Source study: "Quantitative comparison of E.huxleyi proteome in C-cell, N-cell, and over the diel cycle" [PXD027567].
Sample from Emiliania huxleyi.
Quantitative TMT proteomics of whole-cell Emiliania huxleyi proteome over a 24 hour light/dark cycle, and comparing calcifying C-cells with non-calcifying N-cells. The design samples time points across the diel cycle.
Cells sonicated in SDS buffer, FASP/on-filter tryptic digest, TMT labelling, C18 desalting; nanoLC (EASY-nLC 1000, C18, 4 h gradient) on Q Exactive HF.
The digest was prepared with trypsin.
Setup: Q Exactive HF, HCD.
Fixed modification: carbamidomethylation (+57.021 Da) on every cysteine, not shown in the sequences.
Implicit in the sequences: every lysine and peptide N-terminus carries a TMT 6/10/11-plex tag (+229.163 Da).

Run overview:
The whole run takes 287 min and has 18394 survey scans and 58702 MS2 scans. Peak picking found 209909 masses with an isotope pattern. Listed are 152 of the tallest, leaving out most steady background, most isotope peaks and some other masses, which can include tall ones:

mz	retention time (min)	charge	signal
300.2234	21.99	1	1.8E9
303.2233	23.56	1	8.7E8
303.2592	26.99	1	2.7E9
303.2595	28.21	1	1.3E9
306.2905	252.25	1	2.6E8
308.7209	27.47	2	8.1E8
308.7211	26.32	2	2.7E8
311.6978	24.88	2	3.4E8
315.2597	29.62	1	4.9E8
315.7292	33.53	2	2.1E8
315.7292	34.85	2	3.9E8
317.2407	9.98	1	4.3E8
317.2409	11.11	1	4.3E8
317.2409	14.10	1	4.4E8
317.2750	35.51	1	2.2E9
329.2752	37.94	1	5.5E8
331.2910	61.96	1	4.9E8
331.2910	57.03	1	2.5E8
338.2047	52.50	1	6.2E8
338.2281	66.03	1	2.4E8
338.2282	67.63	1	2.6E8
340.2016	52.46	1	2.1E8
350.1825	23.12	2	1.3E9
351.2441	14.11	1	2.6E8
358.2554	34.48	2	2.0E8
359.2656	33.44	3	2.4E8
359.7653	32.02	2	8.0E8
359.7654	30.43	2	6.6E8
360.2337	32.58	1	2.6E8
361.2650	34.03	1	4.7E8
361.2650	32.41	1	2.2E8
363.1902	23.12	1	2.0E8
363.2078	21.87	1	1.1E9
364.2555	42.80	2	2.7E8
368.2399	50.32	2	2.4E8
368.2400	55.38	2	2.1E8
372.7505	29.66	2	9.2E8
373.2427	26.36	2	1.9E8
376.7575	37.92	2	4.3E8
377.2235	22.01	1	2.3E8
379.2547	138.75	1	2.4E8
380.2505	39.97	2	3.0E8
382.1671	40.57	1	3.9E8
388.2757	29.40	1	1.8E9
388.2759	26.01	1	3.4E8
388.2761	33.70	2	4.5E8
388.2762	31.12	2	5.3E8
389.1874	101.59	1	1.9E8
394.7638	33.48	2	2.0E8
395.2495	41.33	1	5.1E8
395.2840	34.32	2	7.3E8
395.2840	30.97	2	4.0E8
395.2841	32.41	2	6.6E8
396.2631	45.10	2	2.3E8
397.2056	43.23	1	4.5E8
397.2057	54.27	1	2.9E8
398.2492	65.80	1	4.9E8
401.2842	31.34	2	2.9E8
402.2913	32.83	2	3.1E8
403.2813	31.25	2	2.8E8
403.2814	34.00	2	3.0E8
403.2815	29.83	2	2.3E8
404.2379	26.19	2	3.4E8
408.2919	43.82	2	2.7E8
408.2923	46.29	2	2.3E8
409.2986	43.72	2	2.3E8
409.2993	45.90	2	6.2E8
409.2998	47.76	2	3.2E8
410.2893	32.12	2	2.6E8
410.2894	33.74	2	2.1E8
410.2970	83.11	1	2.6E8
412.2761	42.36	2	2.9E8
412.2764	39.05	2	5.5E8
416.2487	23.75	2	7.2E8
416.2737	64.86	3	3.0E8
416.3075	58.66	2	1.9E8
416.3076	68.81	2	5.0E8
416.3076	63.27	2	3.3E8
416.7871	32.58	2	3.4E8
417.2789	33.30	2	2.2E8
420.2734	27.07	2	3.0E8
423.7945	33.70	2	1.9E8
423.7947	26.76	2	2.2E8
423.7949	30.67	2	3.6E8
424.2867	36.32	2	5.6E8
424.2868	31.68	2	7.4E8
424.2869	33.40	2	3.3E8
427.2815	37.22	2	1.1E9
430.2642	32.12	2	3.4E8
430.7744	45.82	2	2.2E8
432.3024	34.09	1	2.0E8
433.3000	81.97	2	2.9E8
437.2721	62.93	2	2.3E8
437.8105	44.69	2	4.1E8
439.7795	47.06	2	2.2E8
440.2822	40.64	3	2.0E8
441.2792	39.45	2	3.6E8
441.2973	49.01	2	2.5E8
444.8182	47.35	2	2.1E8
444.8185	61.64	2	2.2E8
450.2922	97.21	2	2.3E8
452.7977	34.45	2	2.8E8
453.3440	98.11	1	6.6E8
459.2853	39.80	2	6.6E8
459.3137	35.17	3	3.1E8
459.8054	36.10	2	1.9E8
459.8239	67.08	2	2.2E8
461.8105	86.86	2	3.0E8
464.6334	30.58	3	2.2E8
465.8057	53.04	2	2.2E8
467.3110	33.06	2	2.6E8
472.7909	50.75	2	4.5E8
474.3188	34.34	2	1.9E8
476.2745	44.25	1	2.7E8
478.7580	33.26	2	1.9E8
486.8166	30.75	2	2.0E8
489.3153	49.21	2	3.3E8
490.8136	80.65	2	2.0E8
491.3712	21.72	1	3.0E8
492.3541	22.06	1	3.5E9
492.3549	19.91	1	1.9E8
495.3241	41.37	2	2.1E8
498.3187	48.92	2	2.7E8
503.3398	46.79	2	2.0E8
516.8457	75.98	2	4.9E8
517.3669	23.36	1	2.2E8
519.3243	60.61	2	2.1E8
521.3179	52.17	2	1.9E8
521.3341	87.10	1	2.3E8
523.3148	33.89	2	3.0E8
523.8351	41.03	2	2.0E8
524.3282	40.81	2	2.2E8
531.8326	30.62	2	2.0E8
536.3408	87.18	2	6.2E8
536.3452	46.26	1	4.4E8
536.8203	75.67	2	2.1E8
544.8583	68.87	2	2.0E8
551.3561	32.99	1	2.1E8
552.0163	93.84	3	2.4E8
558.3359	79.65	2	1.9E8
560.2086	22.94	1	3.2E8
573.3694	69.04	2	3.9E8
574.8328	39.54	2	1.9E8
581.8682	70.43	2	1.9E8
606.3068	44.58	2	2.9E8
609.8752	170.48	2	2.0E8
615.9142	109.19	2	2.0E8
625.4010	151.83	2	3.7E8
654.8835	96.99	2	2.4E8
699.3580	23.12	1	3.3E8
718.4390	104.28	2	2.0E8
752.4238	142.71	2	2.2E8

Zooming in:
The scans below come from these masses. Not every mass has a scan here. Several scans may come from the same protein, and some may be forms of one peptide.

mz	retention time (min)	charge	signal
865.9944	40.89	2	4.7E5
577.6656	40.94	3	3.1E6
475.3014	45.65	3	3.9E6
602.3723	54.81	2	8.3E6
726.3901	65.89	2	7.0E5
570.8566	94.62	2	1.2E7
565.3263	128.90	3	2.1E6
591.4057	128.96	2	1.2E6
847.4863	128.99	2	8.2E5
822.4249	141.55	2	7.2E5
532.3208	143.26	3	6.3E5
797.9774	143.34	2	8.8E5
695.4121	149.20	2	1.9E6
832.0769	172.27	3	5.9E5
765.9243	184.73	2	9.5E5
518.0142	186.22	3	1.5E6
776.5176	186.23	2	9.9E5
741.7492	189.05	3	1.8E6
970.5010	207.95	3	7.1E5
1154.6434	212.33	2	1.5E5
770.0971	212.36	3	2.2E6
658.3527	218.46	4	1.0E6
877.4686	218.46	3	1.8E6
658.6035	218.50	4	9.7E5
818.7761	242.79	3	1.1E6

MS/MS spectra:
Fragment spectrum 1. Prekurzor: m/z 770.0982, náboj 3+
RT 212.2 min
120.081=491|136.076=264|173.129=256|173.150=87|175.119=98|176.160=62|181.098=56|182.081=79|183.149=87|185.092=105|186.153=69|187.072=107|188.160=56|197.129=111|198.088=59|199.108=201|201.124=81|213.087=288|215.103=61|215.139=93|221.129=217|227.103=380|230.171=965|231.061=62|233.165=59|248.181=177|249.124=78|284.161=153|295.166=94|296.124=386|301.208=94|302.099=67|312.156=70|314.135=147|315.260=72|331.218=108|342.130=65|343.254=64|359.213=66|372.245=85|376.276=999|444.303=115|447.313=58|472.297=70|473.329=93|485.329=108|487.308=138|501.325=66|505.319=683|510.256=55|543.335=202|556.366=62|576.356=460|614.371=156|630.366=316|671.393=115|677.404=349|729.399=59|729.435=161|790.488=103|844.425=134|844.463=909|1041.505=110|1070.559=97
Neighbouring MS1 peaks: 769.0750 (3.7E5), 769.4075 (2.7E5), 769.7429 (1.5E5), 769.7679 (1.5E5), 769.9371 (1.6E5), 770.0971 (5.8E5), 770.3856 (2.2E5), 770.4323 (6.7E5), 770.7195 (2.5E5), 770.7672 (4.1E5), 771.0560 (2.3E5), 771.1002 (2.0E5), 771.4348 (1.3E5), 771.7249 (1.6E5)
Matched peaks: F immonium 120.081, int. SI-28 173.129, int. DP-28 185.092, int. GE 187.072, int. IT-18 197.129, int. PE-28 199.108, int. SI 201.124, int. DP 213.087, int. VD 215.103, int. IT 215.139, int. TF-28 221.129, int. PE 227.103, cleaved tag 230.171, int. TF 249.124, int. PES-18 296.124, int. VDP 312.156, int. PES 314.135, b1 331.218, int. DPE 342.130, y1 376.276, b2 444.303, a3 473.329, y2-18 487.308, b3 501.325, y2 505.319, y3 576.356, b4 630.366, y4 677.404, b5 729.435, y5 790.488, b6 844.463, b8 1070.559
Candidate sequences:
1. TLGEVDPESITFLTAEK - 99%

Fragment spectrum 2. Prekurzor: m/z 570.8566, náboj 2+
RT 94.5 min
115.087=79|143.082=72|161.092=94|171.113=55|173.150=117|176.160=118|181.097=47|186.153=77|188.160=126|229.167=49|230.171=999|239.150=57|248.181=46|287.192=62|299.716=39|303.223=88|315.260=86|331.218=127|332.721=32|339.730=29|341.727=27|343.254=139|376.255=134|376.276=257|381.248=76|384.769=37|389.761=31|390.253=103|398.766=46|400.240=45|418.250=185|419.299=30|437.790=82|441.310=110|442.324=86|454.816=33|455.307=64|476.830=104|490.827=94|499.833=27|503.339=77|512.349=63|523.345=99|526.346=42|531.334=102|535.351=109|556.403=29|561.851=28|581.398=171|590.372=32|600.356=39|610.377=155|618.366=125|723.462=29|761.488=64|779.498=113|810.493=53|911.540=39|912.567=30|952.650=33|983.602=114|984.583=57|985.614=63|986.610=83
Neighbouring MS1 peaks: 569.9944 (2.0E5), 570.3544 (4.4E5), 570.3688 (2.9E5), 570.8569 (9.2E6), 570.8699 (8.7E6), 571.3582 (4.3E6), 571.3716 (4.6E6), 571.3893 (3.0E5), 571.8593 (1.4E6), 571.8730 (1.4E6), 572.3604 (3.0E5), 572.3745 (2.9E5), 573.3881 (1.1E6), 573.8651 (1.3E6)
Matched peaks: nothing assigned
Candidate sequences: no confident match

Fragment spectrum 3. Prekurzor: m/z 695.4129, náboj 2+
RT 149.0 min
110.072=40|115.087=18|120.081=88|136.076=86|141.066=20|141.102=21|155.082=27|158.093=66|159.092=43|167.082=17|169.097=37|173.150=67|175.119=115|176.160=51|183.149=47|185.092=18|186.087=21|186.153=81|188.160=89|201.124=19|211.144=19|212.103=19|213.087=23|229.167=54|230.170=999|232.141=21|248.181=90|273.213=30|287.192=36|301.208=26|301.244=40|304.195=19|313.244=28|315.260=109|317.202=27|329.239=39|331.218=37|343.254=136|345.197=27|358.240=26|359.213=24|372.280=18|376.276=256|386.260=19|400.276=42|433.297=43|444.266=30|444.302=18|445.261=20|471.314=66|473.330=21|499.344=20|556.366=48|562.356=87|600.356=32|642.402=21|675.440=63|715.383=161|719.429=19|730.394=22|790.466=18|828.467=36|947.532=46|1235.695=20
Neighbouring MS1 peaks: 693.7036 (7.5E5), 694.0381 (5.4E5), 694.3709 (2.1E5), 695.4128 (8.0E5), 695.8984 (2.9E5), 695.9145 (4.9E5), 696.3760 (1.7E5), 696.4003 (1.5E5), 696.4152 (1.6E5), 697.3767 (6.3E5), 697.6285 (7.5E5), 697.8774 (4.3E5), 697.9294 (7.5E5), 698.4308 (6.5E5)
Matched peaks: W immonium 159.092, cleaved tag 230.170, a1 315.260, b1 343.254, y1 376.276, b2 471.314, y2 562.356, b3 600.356, y3 675.440, b4 715.383, y4 790.466, b5 828.467
Candidate sequences:
1. LQEDIWK - 90%

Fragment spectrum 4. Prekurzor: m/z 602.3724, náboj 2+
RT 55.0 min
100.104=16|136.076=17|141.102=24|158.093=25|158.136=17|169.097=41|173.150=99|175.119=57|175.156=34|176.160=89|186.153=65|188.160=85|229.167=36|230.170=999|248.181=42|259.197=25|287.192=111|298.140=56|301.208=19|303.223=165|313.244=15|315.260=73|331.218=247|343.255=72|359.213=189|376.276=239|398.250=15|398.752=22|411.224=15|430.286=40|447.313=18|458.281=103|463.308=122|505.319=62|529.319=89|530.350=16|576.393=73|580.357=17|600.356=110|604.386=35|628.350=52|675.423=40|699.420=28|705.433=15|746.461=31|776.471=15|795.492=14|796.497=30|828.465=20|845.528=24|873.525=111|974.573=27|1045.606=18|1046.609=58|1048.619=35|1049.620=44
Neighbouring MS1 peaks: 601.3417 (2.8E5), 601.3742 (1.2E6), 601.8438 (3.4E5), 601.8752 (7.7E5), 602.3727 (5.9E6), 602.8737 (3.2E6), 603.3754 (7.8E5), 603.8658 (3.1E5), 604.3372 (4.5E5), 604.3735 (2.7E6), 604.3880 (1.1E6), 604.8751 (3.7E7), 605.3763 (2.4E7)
Matched peaks: cleaved tag 230.170, a1 331.218, b1 359.213, y1 376.276, a2 430.286, b2 458.281, y2 505.319, b3 529.319, b4 600.356, y3 604.386, y4 675.423, b5 699.420, y5 746.461, b6 828.465, y6 845.528
Candidate sequences:
1. EVAAVEK - 98%

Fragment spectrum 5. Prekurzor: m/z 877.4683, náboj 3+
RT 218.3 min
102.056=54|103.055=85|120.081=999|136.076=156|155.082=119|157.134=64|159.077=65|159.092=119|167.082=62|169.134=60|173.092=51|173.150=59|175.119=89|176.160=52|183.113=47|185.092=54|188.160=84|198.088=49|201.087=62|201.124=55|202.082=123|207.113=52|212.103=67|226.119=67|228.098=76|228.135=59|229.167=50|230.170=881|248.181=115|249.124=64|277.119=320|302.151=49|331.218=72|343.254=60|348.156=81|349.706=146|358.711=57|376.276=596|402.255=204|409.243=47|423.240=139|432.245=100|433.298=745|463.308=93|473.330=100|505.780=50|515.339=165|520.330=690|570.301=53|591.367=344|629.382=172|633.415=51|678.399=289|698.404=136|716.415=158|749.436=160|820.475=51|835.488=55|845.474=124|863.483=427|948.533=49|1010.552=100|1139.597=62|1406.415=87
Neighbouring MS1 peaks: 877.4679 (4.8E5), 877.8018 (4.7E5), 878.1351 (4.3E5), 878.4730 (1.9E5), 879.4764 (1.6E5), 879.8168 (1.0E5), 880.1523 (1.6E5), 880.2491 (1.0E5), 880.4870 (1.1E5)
Matched peaks: E immonium 102.056, F immonium 120.081, int. TA-18 155.082, int. GT 159.077, int. TA 173.092, int. EA 201.087, int. NS 202.082, int. IN 228.135, cleaved tag 230.170, int. FE-28 249.124, int. FE 277.119, b1 331.218, int. FEA 348.156, y1 376.276, b2 402.255, y2 433.298, b3 515.339, y3 520.330, y4 591.367, b4 629.382, y5 678.399, b5-18 698.404, b5 716.415, y6 749.436, y7 820.475, a6 835.488, b6-18 845.474, b6 863.483, y9 948.533, b7 1010.552, b8 1139.597
Candidate sequences:
1. TAINSFFEALNSGTAGAASASGK - 99%

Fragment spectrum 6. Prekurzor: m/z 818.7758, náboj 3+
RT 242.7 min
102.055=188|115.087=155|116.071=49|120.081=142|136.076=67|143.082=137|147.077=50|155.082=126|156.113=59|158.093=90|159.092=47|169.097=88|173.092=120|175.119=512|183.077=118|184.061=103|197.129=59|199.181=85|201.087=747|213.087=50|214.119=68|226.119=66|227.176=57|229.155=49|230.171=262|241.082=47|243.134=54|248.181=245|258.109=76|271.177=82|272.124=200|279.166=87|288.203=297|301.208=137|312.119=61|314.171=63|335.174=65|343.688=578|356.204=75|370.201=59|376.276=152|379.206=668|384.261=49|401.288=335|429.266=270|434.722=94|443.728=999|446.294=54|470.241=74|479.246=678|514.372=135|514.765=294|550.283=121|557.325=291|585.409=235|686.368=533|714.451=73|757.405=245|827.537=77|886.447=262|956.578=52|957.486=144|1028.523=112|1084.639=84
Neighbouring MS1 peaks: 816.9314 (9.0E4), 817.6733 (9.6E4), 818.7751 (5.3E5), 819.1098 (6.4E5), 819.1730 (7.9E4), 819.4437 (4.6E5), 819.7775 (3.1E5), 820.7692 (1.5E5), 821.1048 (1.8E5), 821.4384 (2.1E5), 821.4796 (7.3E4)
Matched peaks: E immonium 102.055, y1-17 158.093, y1 175.119, int. AAA 214.119, cleaved tag 230.171, int. EAG 258.109, y2-17 271.177, int. AEA 272.124, y2 288.203, b1 301.208, int. AEL 314.171, y3-17 384.261, y3 401.288, b2 429.266, y4 514.372, b3 557.325, y5 585.409, b4 686.368, y6 714.451, b5 757.405, y7 827.537, b6 886.447, y8 956.578, b7 957.486, b8 1028.523, y10 1084.639
Candidate sequences:
1. AQQEAEAAAAEAGAELEAILLR - 99%

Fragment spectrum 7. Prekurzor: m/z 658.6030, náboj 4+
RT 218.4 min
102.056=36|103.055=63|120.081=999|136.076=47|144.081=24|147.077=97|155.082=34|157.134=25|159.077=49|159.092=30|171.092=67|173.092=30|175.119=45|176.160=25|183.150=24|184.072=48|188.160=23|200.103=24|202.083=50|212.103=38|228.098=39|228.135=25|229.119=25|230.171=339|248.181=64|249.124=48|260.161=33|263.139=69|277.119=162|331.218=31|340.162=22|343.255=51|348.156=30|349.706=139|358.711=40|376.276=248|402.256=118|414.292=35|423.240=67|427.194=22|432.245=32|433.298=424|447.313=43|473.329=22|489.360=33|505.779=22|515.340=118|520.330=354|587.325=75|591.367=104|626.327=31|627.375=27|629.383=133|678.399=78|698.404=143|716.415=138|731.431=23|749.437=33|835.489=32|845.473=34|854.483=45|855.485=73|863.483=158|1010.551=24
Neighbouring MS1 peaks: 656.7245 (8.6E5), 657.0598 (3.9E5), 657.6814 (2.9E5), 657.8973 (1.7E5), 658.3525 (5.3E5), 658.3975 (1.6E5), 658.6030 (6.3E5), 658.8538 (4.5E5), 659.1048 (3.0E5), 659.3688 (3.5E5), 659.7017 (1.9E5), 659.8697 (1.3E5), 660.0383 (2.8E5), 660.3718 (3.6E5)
Matched peaks: E immonium 102.056, F immonium 120.081, int. TA-18 155.082, int. GT 159.077, int. TA 173.092, int. NS-18 184.072, int. AGA 200.103, int. NS 202.083, int. IN 228.135, cleaved tag 230.171, int. FE-28 249.124, int. FE 277.119, b1 331.218, int. FEA 348.156, y1 376.276, b2 402.256, y2 433.298, b3 515.340, y3 520.330, y4 591.367, b4 629.383, y5 678.399, b5-18 698.404, b5 716.415, y6-18 731.431, y6 749.437, a6 835.489, b6-18 845.473, b6 863.483, b7 1010.551
Candidate sequences:
1. TAINSFFEALNSGTAGAASASGK picked at isotope +1 - 98%

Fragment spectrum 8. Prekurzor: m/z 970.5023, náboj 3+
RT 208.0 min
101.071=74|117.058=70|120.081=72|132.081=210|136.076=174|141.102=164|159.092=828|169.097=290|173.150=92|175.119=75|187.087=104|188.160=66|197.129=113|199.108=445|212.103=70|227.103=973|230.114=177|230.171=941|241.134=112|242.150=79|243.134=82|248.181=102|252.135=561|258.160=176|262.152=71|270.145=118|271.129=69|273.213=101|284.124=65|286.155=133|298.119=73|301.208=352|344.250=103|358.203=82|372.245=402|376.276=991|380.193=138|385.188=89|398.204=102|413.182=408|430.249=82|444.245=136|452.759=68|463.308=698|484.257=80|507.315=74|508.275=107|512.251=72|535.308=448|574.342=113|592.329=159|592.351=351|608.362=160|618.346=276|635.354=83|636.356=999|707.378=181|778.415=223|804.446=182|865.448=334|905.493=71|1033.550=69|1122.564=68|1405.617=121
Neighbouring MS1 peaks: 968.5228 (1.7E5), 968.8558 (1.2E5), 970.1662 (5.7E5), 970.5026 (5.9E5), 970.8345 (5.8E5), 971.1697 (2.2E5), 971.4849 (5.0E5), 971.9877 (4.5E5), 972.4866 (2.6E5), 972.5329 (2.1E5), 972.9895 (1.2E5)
Matched peaks: Q immonium 101.071, Y immonium 136.076, int. PA-28 141.102, W immonium 159.092, int. PA 169.097, int. TP 199.108, int. TQ-18 212.103, int. EP 227.103, int. TQ 230.114, cleaved tag 230.171, int. QL 242.150, int. LE 243.134, int. TPA-18 252.135, int. WV-28 258.160, int. TPA 270.145, a1 273.213, int. WV 286.155, b1 301.208, a2 344.250, b2 372.245, y1 376.276, int. PATQ 398.204, int. PEW 413.182, y2 463.308, a3 507.315, int. PEWV 512.251, b3 535.308, y3-18 574.342, y3 592.351, a4 608.362, b4-18 618.346, b4 636.356, y4 707.378, y5 778.415, b6 804.446, y6 865.448, b7 905.493, b8 1033.550, y8 1122.564
Candidate sequences:
1. AAYTPATQLEPEWVAWSADESK picked at isotope +1 - 99%

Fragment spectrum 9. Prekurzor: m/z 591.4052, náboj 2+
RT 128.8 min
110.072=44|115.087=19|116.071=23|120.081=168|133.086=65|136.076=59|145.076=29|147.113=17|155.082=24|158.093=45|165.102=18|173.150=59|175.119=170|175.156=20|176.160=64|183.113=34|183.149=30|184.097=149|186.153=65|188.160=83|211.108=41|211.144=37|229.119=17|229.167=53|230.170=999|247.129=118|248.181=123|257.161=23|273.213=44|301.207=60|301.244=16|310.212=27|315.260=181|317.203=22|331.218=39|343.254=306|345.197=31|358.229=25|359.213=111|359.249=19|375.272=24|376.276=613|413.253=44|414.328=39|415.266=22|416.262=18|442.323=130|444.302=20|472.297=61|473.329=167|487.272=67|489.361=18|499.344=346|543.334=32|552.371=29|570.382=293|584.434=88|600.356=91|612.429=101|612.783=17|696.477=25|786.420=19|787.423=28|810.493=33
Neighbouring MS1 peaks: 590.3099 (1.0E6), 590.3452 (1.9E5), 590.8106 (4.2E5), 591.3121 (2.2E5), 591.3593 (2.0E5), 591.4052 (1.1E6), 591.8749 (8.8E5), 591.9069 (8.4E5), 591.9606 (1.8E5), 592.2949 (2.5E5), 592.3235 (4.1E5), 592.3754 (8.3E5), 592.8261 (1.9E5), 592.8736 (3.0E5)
Matched peaks: cleaved tag 230.170, a1 315.260, b1 343.254, y1-17 359.249, y1 376.276, a2 414.328, b2 442.323, y2 473.329, b3 499.344, y3-18 552.371, y3 570.382, a4 584.434, b4 612.429
Candidate sequences:
1. LVGIPPK - 85%
Probably co-isolated: AGELPLVVR (2+), giving y1 175.119, b2 358.229, b3 487.272, b4 600.356, y6 696.477, b6 810.493

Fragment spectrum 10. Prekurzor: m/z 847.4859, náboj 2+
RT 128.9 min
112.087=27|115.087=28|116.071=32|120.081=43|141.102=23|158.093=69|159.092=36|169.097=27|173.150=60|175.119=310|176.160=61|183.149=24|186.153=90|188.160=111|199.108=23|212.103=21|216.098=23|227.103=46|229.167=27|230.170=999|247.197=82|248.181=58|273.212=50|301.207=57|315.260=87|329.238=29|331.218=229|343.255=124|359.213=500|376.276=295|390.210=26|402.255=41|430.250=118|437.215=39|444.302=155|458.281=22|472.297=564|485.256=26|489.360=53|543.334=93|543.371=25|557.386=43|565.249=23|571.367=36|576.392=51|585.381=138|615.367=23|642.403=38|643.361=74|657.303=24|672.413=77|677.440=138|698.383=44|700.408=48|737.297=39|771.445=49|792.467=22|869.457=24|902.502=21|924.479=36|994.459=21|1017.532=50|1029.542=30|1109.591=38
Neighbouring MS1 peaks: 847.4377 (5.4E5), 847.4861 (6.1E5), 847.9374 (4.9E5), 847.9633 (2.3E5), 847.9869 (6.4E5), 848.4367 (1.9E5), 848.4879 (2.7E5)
Matched peaks: cleaved tag 230.170, a1 331.218, b1 359.213, y1 376.276, a2 444.302, b2 472.297, y2 489.360, a3 557.386, y3 576.392, b3 585.381, b4 672.413, y4 677.440, y5 792.467, b6 902.502, b7 1017.532, y8 1109.591
Candidate sequences:
1. ELISTEDTSIK - 99%

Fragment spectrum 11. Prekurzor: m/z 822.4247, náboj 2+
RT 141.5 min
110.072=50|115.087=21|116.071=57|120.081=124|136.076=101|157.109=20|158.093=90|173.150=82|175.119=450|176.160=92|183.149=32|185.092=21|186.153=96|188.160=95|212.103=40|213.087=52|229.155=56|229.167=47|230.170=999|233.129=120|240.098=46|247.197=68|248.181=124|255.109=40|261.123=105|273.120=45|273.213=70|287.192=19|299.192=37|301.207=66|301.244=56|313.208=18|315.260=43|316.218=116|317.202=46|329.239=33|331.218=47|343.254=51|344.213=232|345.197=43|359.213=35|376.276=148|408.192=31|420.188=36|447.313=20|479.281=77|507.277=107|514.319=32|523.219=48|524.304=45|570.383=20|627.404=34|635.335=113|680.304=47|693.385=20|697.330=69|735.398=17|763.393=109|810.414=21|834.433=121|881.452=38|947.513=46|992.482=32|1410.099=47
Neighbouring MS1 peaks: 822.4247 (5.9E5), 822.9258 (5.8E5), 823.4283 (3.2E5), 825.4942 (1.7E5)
Matched peaks: F immonium 120.081, Y immonium 136.076, y1-18 157.109, y1-17 158.093, y1 175.119, cleaved tag 230.170, y2-17 273.120, a1 316.218, b1 344.213, int. PYF 408.192, y3-17 420.188, a2 479.281, b2 507.277, int. PYFD 523.219, b3 635.335, y5-17 680.304, y5 697.330, a4 735.398, b4 763.393, y6 810.414, b5 834.433, y7 881.452, b6 947.513, y8-17 992.482
Candidate sequences:
1. NYQQALPYFDR - 99%

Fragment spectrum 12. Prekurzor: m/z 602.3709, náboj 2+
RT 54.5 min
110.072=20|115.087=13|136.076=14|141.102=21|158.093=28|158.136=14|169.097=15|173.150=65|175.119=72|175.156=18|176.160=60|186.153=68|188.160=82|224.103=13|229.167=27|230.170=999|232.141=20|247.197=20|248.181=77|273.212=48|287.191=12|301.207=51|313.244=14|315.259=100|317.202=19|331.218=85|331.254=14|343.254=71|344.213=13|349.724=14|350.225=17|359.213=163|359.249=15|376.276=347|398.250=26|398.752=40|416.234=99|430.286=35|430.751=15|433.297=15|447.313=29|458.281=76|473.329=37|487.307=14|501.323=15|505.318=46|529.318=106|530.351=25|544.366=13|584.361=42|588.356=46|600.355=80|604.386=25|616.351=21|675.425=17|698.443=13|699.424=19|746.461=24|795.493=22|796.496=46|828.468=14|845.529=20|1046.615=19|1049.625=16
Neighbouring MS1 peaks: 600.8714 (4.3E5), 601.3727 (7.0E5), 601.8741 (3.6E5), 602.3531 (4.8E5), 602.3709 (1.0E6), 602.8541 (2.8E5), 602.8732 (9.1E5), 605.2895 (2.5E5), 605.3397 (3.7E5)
The same precursor as scan 4. The peaks in common include that scan's b5, b6, y1, y2, y3, y4, y5 and y6.
Matched peaks: cleaved tag 230.170, a1 331.218, b1 359.213, y1-17 359.249, y1 376.276, a2 430.286, b2 458.281, y2-18 487.307, a3 501.323, y2 505.318, b3 529.318, b4 600.355, y3 604.386, y4 675.425, b5 699.424, y5 746.461, b6 828.468, y6 845.529
Candidate sequences:
1. EVAAVEK - 99%

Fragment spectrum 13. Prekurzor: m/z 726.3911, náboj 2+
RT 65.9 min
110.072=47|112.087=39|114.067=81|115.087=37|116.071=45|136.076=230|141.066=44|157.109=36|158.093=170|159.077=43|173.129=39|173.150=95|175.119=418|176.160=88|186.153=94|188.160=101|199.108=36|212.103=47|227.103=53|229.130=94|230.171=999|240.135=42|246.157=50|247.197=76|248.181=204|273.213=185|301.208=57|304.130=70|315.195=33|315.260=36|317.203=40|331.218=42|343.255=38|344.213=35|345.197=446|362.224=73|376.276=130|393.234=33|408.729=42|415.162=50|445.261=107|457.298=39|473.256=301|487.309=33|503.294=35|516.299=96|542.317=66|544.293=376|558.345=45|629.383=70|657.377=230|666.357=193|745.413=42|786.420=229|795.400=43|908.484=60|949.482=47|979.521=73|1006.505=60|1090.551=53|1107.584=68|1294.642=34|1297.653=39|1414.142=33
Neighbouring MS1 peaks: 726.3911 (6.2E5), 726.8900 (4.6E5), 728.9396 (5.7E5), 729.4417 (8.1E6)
Matched peaks: R-17 immonium 112.087, Y immonium 136.076, int. GT-18 141.066, y1-18 157.109, y1-17 158.093, int. GT 159.077, y1 175.119, y2-17 229.130, cleaved tag 230.171, y2 246.157, a1 317.203, b1 345.197, a2 445.261, b2 473.256, y5 503.294, a3 516.299, b3 544.293, a4 629.383, b4 657.377, y6 666.357, b5 786.420, y7 795.400, y8 908.484, b6 949.482, y9 979.521, b7 1006.505, y10-17 1090.551, y10 1107.584
Candidate sequences:
1. DQAIEYGTVAR - 99%

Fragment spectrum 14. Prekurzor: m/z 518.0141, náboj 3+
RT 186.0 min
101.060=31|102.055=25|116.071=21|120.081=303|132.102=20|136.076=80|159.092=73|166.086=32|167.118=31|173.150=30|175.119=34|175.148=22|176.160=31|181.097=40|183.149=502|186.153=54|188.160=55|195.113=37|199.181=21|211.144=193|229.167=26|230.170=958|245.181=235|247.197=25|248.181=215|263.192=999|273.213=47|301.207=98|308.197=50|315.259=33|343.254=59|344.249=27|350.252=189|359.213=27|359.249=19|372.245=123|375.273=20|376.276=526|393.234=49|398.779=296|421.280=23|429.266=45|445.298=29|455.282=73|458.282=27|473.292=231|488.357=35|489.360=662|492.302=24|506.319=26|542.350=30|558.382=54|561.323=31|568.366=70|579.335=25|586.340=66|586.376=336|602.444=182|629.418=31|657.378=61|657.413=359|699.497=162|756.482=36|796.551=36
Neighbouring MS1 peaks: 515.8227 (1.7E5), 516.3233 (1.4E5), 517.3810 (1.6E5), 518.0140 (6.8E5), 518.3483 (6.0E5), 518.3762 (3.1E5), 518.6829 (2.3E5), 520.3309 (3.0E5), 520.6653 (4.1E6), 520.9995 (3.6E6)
Matched peaks: int. PP-28 167.118, int. PI-28 183.149, int. PP 195.113, int. PI 211.144, cleaved tag 230.170, y2(2+) 245.181, a1 273.213, b1 301.207, int. PPI 308.197, a2 344.249, y4(2+) 350.252, y1-17 359.249, b2 372.245, y1 376.276, y5(2+) 398.779, int. PPIL 421.280, a3 445.298, b3-18 455.282, b3 473.292, y2 489.360, a4 558.382, b4-18 568.366, b4 586.376, y3 602.444, a5 629.418, b5 657.413, y4 699.497, b6 756.482, y5 796.551
Candidate sequences:
1. AATLAVPPILK - 99%

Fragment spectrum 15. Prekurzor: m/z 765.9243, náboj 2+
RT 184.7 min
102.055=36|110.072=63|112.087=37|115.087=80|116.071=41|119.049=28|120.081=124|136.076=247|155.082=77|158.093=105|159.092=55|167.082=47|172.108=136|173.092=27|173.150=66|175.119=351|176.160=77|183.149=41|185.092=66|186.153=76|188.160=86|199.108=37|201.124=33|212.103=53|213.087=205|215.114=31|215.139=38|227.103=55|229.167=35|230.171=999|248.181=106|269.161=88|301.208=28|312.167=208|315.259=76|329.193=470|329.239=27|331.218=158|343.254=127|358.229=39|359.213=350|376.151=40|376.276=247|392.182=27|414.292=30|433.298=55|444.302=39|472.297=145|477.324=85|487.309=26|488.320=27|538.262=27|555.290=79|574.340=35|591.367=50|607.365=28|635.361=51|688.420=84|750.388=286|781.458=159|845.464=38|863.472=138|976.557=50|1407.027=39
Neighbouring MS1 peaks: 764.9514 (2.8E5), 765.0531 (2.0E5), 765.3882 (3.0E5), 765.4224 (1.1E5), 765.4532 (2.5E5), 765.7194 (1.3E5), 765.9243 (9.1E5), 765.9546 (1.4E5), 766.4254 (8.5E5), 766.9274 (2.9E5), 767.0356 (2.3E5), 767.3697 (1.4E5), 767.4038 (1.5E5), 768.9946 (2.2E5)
Matched peaks: E immonium 102.055, R-17 immonium 112.087, Y immonium 136.076, int. PG 155.082, y1-17 158.093, y1 175.119, int. PE-28 199.108, y2-17 215.114, int. PE 227.103, cleaved tag 230.171, y3-17 312.167, y3 329.193, a1 331.218, b1 359.213, int. LYD 392.182, a2 444.302, b2 472.297, y5-17 538.262, y5 555.290, a3 607.365, b3 635.361, b4 750.388, y7 781.458, b5-18 845.464, b5 863.472, b6 976.557
Candidate sequences:
1. ELYDLLPEPGR - 99%

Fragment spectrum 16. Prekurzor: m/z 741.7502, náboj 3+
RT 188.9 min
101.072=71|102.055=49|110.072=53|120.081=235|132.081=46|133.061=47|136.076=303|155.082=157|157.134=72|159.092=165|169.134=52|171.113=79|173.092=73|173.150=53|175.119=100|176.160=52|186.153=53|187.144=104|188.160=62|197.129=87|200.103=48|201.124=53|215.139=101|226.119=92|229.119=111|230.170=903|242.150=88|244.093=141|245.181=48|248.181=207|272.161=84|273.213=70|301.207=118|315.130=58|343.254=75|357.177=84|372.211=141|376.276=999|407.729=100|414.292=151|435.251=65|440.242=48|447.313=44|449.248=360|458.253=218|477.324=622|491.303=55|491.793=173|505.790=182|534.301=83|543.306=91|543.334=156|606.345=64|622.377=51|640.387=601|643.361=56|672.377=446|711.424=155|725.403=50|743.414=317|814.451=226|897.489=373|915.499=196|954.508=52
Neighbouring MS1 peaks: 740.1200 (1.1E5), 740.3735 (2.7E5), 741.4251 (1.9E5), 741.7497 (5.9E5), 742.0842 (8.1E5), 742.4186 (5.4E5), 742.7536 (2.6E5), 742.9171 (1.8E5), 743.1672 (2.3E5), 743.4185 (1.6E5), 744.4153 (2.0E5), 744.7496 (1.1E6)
Matched peaks: Q immonium 101.072, E immonium 102.055, Y immonium 136.076, int. AT-18 155.082, int. LG 171.113, int. AT 173.092, int. TL-28 187.144, int. TL-18 197.129, int. QA 200.103, int. LD-28 201.124, int. TL 215.139, int. LD 229.119, cleaved tag 230.170, int. LGA 242.150, int. DQ 244.093, int. TLG 272.161, a1 273.213, b1 301.207, int. DQA 315.130, int. LDQ 357.177, y1 376.276, b2 414.292, y2 477.324, y7(2+) 534.301, b3 543.334, y3-18 622.377, y3 640.387, b4 672.377, y4 711.424, b5-18 725.403, b5 743.414, b6 814.451, b7-18 897.489, b7 915.499, y6 954.508
Candidate sequences:
1. AIEEAATLGALDQAYTK - 99%

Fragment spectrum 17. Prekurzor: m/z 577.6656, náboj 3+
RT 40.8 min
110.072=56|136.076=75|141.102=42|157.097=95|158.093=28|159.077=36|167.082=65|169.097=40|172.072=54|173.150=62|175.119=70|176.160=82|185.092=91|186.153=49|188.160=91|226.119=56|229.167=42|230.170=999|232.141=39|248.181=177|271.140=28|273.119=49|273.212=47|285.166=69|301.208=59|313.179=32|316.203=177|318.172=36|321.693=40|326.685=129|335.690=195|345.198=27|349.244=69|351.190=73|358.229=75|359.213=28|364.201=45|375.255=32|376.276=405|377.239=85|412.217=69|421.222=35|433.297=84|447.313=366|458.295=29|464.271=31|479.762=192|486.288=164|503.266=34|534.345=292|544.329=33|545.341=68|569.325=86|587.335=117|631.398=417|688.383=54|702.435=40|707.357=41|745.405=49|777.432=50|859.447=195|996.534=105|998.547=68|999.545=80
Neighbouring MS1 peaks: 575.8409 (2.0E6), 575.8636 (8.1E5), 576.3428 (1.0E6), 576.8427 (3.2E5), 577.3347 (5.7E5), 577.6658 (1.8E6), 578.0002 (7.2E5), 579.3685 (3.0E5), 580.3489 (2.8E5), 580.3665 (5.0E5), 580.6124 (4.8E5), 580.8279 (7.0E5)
Matched peaks: cleaved tag 230.170, int. GNV 271.140, int. TGN 273.119, a1 273.212, b1 301.208, y4(2+) 316.203, b2 358.229, y1 376.276, y2 447.313, a3 458.295, b3 486.288, y3 534.345, b4-18 569.325, b4 587.335, y4 631.398, b5 688.383, y5 702.435, b6 745.405, b7 859.447
Candidate sequences:
1. AGQTTGNVAAPSAK - 99%

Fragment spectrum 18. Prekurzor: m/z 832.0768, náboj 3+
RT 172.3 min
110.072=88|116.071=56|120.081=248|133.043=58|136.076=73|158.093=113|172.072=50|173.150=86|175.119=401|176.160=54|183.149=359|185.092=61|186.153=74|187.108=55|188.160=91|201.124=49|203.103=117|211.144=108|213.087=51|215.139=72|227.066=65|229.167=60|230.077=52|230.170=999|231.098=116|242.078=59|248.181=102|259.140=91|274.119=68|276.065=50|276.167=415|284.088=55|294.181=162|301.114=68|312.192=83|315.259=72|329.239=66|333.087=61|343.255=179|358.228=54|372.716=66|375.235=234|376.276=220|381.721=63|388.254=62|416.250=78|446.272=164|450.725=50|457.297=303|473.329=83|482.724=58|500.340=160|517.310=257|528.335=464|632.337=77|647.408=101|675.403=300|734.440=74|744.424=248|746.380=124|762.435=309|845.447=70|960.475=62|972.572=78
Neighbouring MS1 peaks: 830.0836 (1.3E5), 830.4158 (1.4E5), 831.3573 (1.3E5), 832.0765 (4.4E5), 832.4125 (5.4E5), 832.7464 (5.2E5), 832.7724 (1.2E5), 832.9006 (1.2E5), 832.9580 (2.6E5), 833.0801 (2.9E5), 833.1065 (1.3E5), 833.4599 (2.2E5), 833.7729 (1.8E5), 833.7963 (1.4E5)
Matched peaks: F immonium 120.081, C(cam) immonium 133.043, y1-17 158.093, y1 175.119, int. PI-28 183.149, int. SP 185.092, int. VT 201.124, int. TE-28 203.103, int. PI 211.144, int. TE-18 213.087, int. IT 215.139, int. ND 230.077, cleaved tag 230.170, int. TE 231.098, y2-17 259.140, int. CD 276.065, y2 276.167, int. PIT-18 294.181, int. NDA 301.114, int. PIT 312.192, a1 315.259, int. DGC 333.087, b1 343.255, y3 375.235, y4 446.272, b2 457.297, a3 500.340, y5 517.310, b3 528.335, y6 632.337, a4 647.408, b4 675.403, a5 734.440, b5-18 744.424, y7 746.380, b5 762.435, y8 845.447, y9 960.475, b7 972.572
Candidate sequences:
1. LNAFSPITEDGCDVNDAAVTR - 99%

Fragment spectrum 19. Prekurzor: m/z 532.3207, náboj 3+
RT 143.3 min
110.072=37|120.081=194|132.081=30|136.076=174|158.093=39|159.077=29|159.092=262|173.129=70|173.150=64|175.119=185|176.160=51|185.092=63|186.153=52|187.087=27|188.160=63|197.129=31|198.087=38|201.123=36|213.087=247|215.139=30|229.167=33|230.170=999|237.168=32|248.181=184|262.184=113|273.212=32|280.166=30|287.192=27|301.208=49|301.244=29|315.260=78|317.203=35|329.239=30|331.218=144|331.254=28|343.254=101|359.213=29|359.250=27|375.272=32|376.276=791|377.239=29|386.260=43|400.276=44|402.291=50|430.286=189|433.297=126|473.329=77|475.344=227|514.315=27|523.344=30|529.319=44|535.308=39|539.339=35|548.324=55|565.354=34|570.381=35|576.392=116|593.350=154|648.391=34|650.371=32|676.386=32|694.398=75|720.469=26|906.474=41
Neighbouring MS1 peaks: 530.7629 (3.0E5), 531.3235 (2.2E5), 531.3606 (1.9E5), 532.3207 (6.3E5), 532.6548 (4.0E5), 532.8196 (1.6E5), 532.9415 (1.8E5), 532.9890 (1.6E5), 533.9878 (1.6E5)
Matched peaks: Y immonium 136.076, cleaved tag 230.170, b1 331.218, y1-17 359.250, y1 376.276, a2 402.291, b2 430.286, y2 475.344, a3 565.354, y3 576.392, b3 593.350, b4-18 676.386, b4 694.398, b6 906.474
Candidate sequences:
1. TVYTPDLTVK - 98%

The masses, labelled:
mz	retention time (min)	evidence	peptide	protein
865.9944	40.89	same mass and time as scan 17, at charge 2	AGQTTGNVAAPSAK	Uncharacterized protein (A0A7S3WBE3)
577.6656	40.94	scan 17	AGQTTGNVAAPSAK	Uncharacterized protein (A0A7S3WBE3)
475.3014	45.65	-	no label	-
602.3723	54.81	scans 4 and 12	EVAAVEK	Uncharacterized protein (A0A7S3WBE3)
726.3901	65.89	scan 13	DQAIEYGTVAR	FAD/NAD(P)-binding domain-containing protein (A0A7S3WMW3)
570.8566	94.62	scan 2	no label	-
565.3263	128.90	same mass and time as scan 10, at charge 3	ELISTEDTSIK	NADH-quinone oxidoreductase subunit D domain-containing protein (A0A7S3S6F1)
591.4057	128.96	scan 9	LVGIPPK	Uncharacterized protein (A0A7S3WBE3)
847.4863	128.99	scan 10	ELISTEDTSIK	NADH-quinone oxidoreductase subunit D domain-containing protein (A0A7S3S6F1)
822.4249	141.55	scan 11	NYQQALPYFDR	NADH-quinone oxidoreductase subunit D domain-containing protein (A0A7S3S6F1)
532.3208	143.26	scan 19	TVYTPDLTVK	FAD/NAD(P)-binding domain-containing protein (A0A7S3WMW3)
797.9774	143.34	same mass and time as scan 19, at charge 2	TVYTPDLTVK	FAD/NAD(P)-binding domain-containing protein (A0A7S3WMW3)
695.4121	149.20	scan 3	LQEDIWK	Choice-of-anchor I domain-containing protein (R1DET2)
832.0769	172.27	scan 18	LNAFSPITEDGCDVNDAAVTR	Choice-of-anchor I domain-containing protein (R1DET2)
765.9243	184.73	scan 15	ELYDLLPEPGR	Uncharacterized protein (A0A7S3WBE3)
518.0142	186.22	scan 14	AATLAVPPILK	Choice-of-anchor I domain-containing protein (R1DET2)
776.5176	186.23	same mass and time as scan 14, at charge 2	AATLAVPPILK	Choice-of-anchor I domain-containing protein (R1DET2)
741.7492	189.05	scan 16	AIEEAATLGALDQAYTK	Uncharacterized protein (R1FI37)
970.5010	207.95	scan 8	AAYTPATQLEPEWVAWSADESK picked at isotope +1	Choice-of-anchor I domain-containing protein (R1DET2)
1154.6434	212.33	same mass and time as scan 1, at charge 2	TLGEVDPESITFLTAEK	Choice-of-anchor I domain-containing protein (R1DET2)
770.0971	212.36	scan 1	TLGEVDPESITFLTAEK	Choice-of-anchor I domain-containing protein (R1DET2)
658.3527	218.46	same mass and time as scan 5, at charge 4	TAINSFFEALNSGTAGAASASGK	Uncharacterized protein (A0A7S3WBE3)
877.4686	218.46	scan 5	TAINSFFEALNSGTAGAASASGK	Uncharacterized protein (A0A7S3WBE3)
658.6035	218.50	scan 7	TAINSFFEALNSGTAGAASASGK picked at isotope +1	Uncharacterized protein (A0A7S3WBE3)
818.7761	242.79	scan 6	AQQEAEAAAAEAGAELEAILLR	Uncharacterized protein (R1FI37)

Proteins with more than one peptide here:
- Scans 1, 3, 8, 14 and 18: 5 peptides of Choice-of-anchor I domain-containing protein (EMIHUDRAFT_461703, R1DET2). These scans cover residues 106-116, 223-244, 445-472 and 560-576 of its 1464 residues.
- Scans 4, 5, 7, 9, 12, 15 and 17: 5 peptides of Uncharacterized protein (EHUX00137_LOCUS15013, A0A7S3WBE3). These scans cover residues 87-97, 163-183, 190-212 and 217-223 of its 282 residues.
- Scans 6 and 16: 2 peptides of Uncharacterized protein (EMIHUDRAFT_227764, R1FI37). These scans cover residues 162-178 and 185-206 of its 213 residues.
- Scans 10 and 11: 2 peptides of NADH-quinone oxidoreductase subunit D domain-containing protein (EHUX00137_LOCUS15016, A0A7S3S6F1). These scans cover residues 82-92 and 142-152 of its 427 residues.
- Scans 13 and 19: 2 peptides of FAD/NAD(P)-binding domain-containing protein (EHUX00137_LOCUS27014, A0A7S3WMW3). These scans cover residues 99-109 and 124-133 of its 373 residues.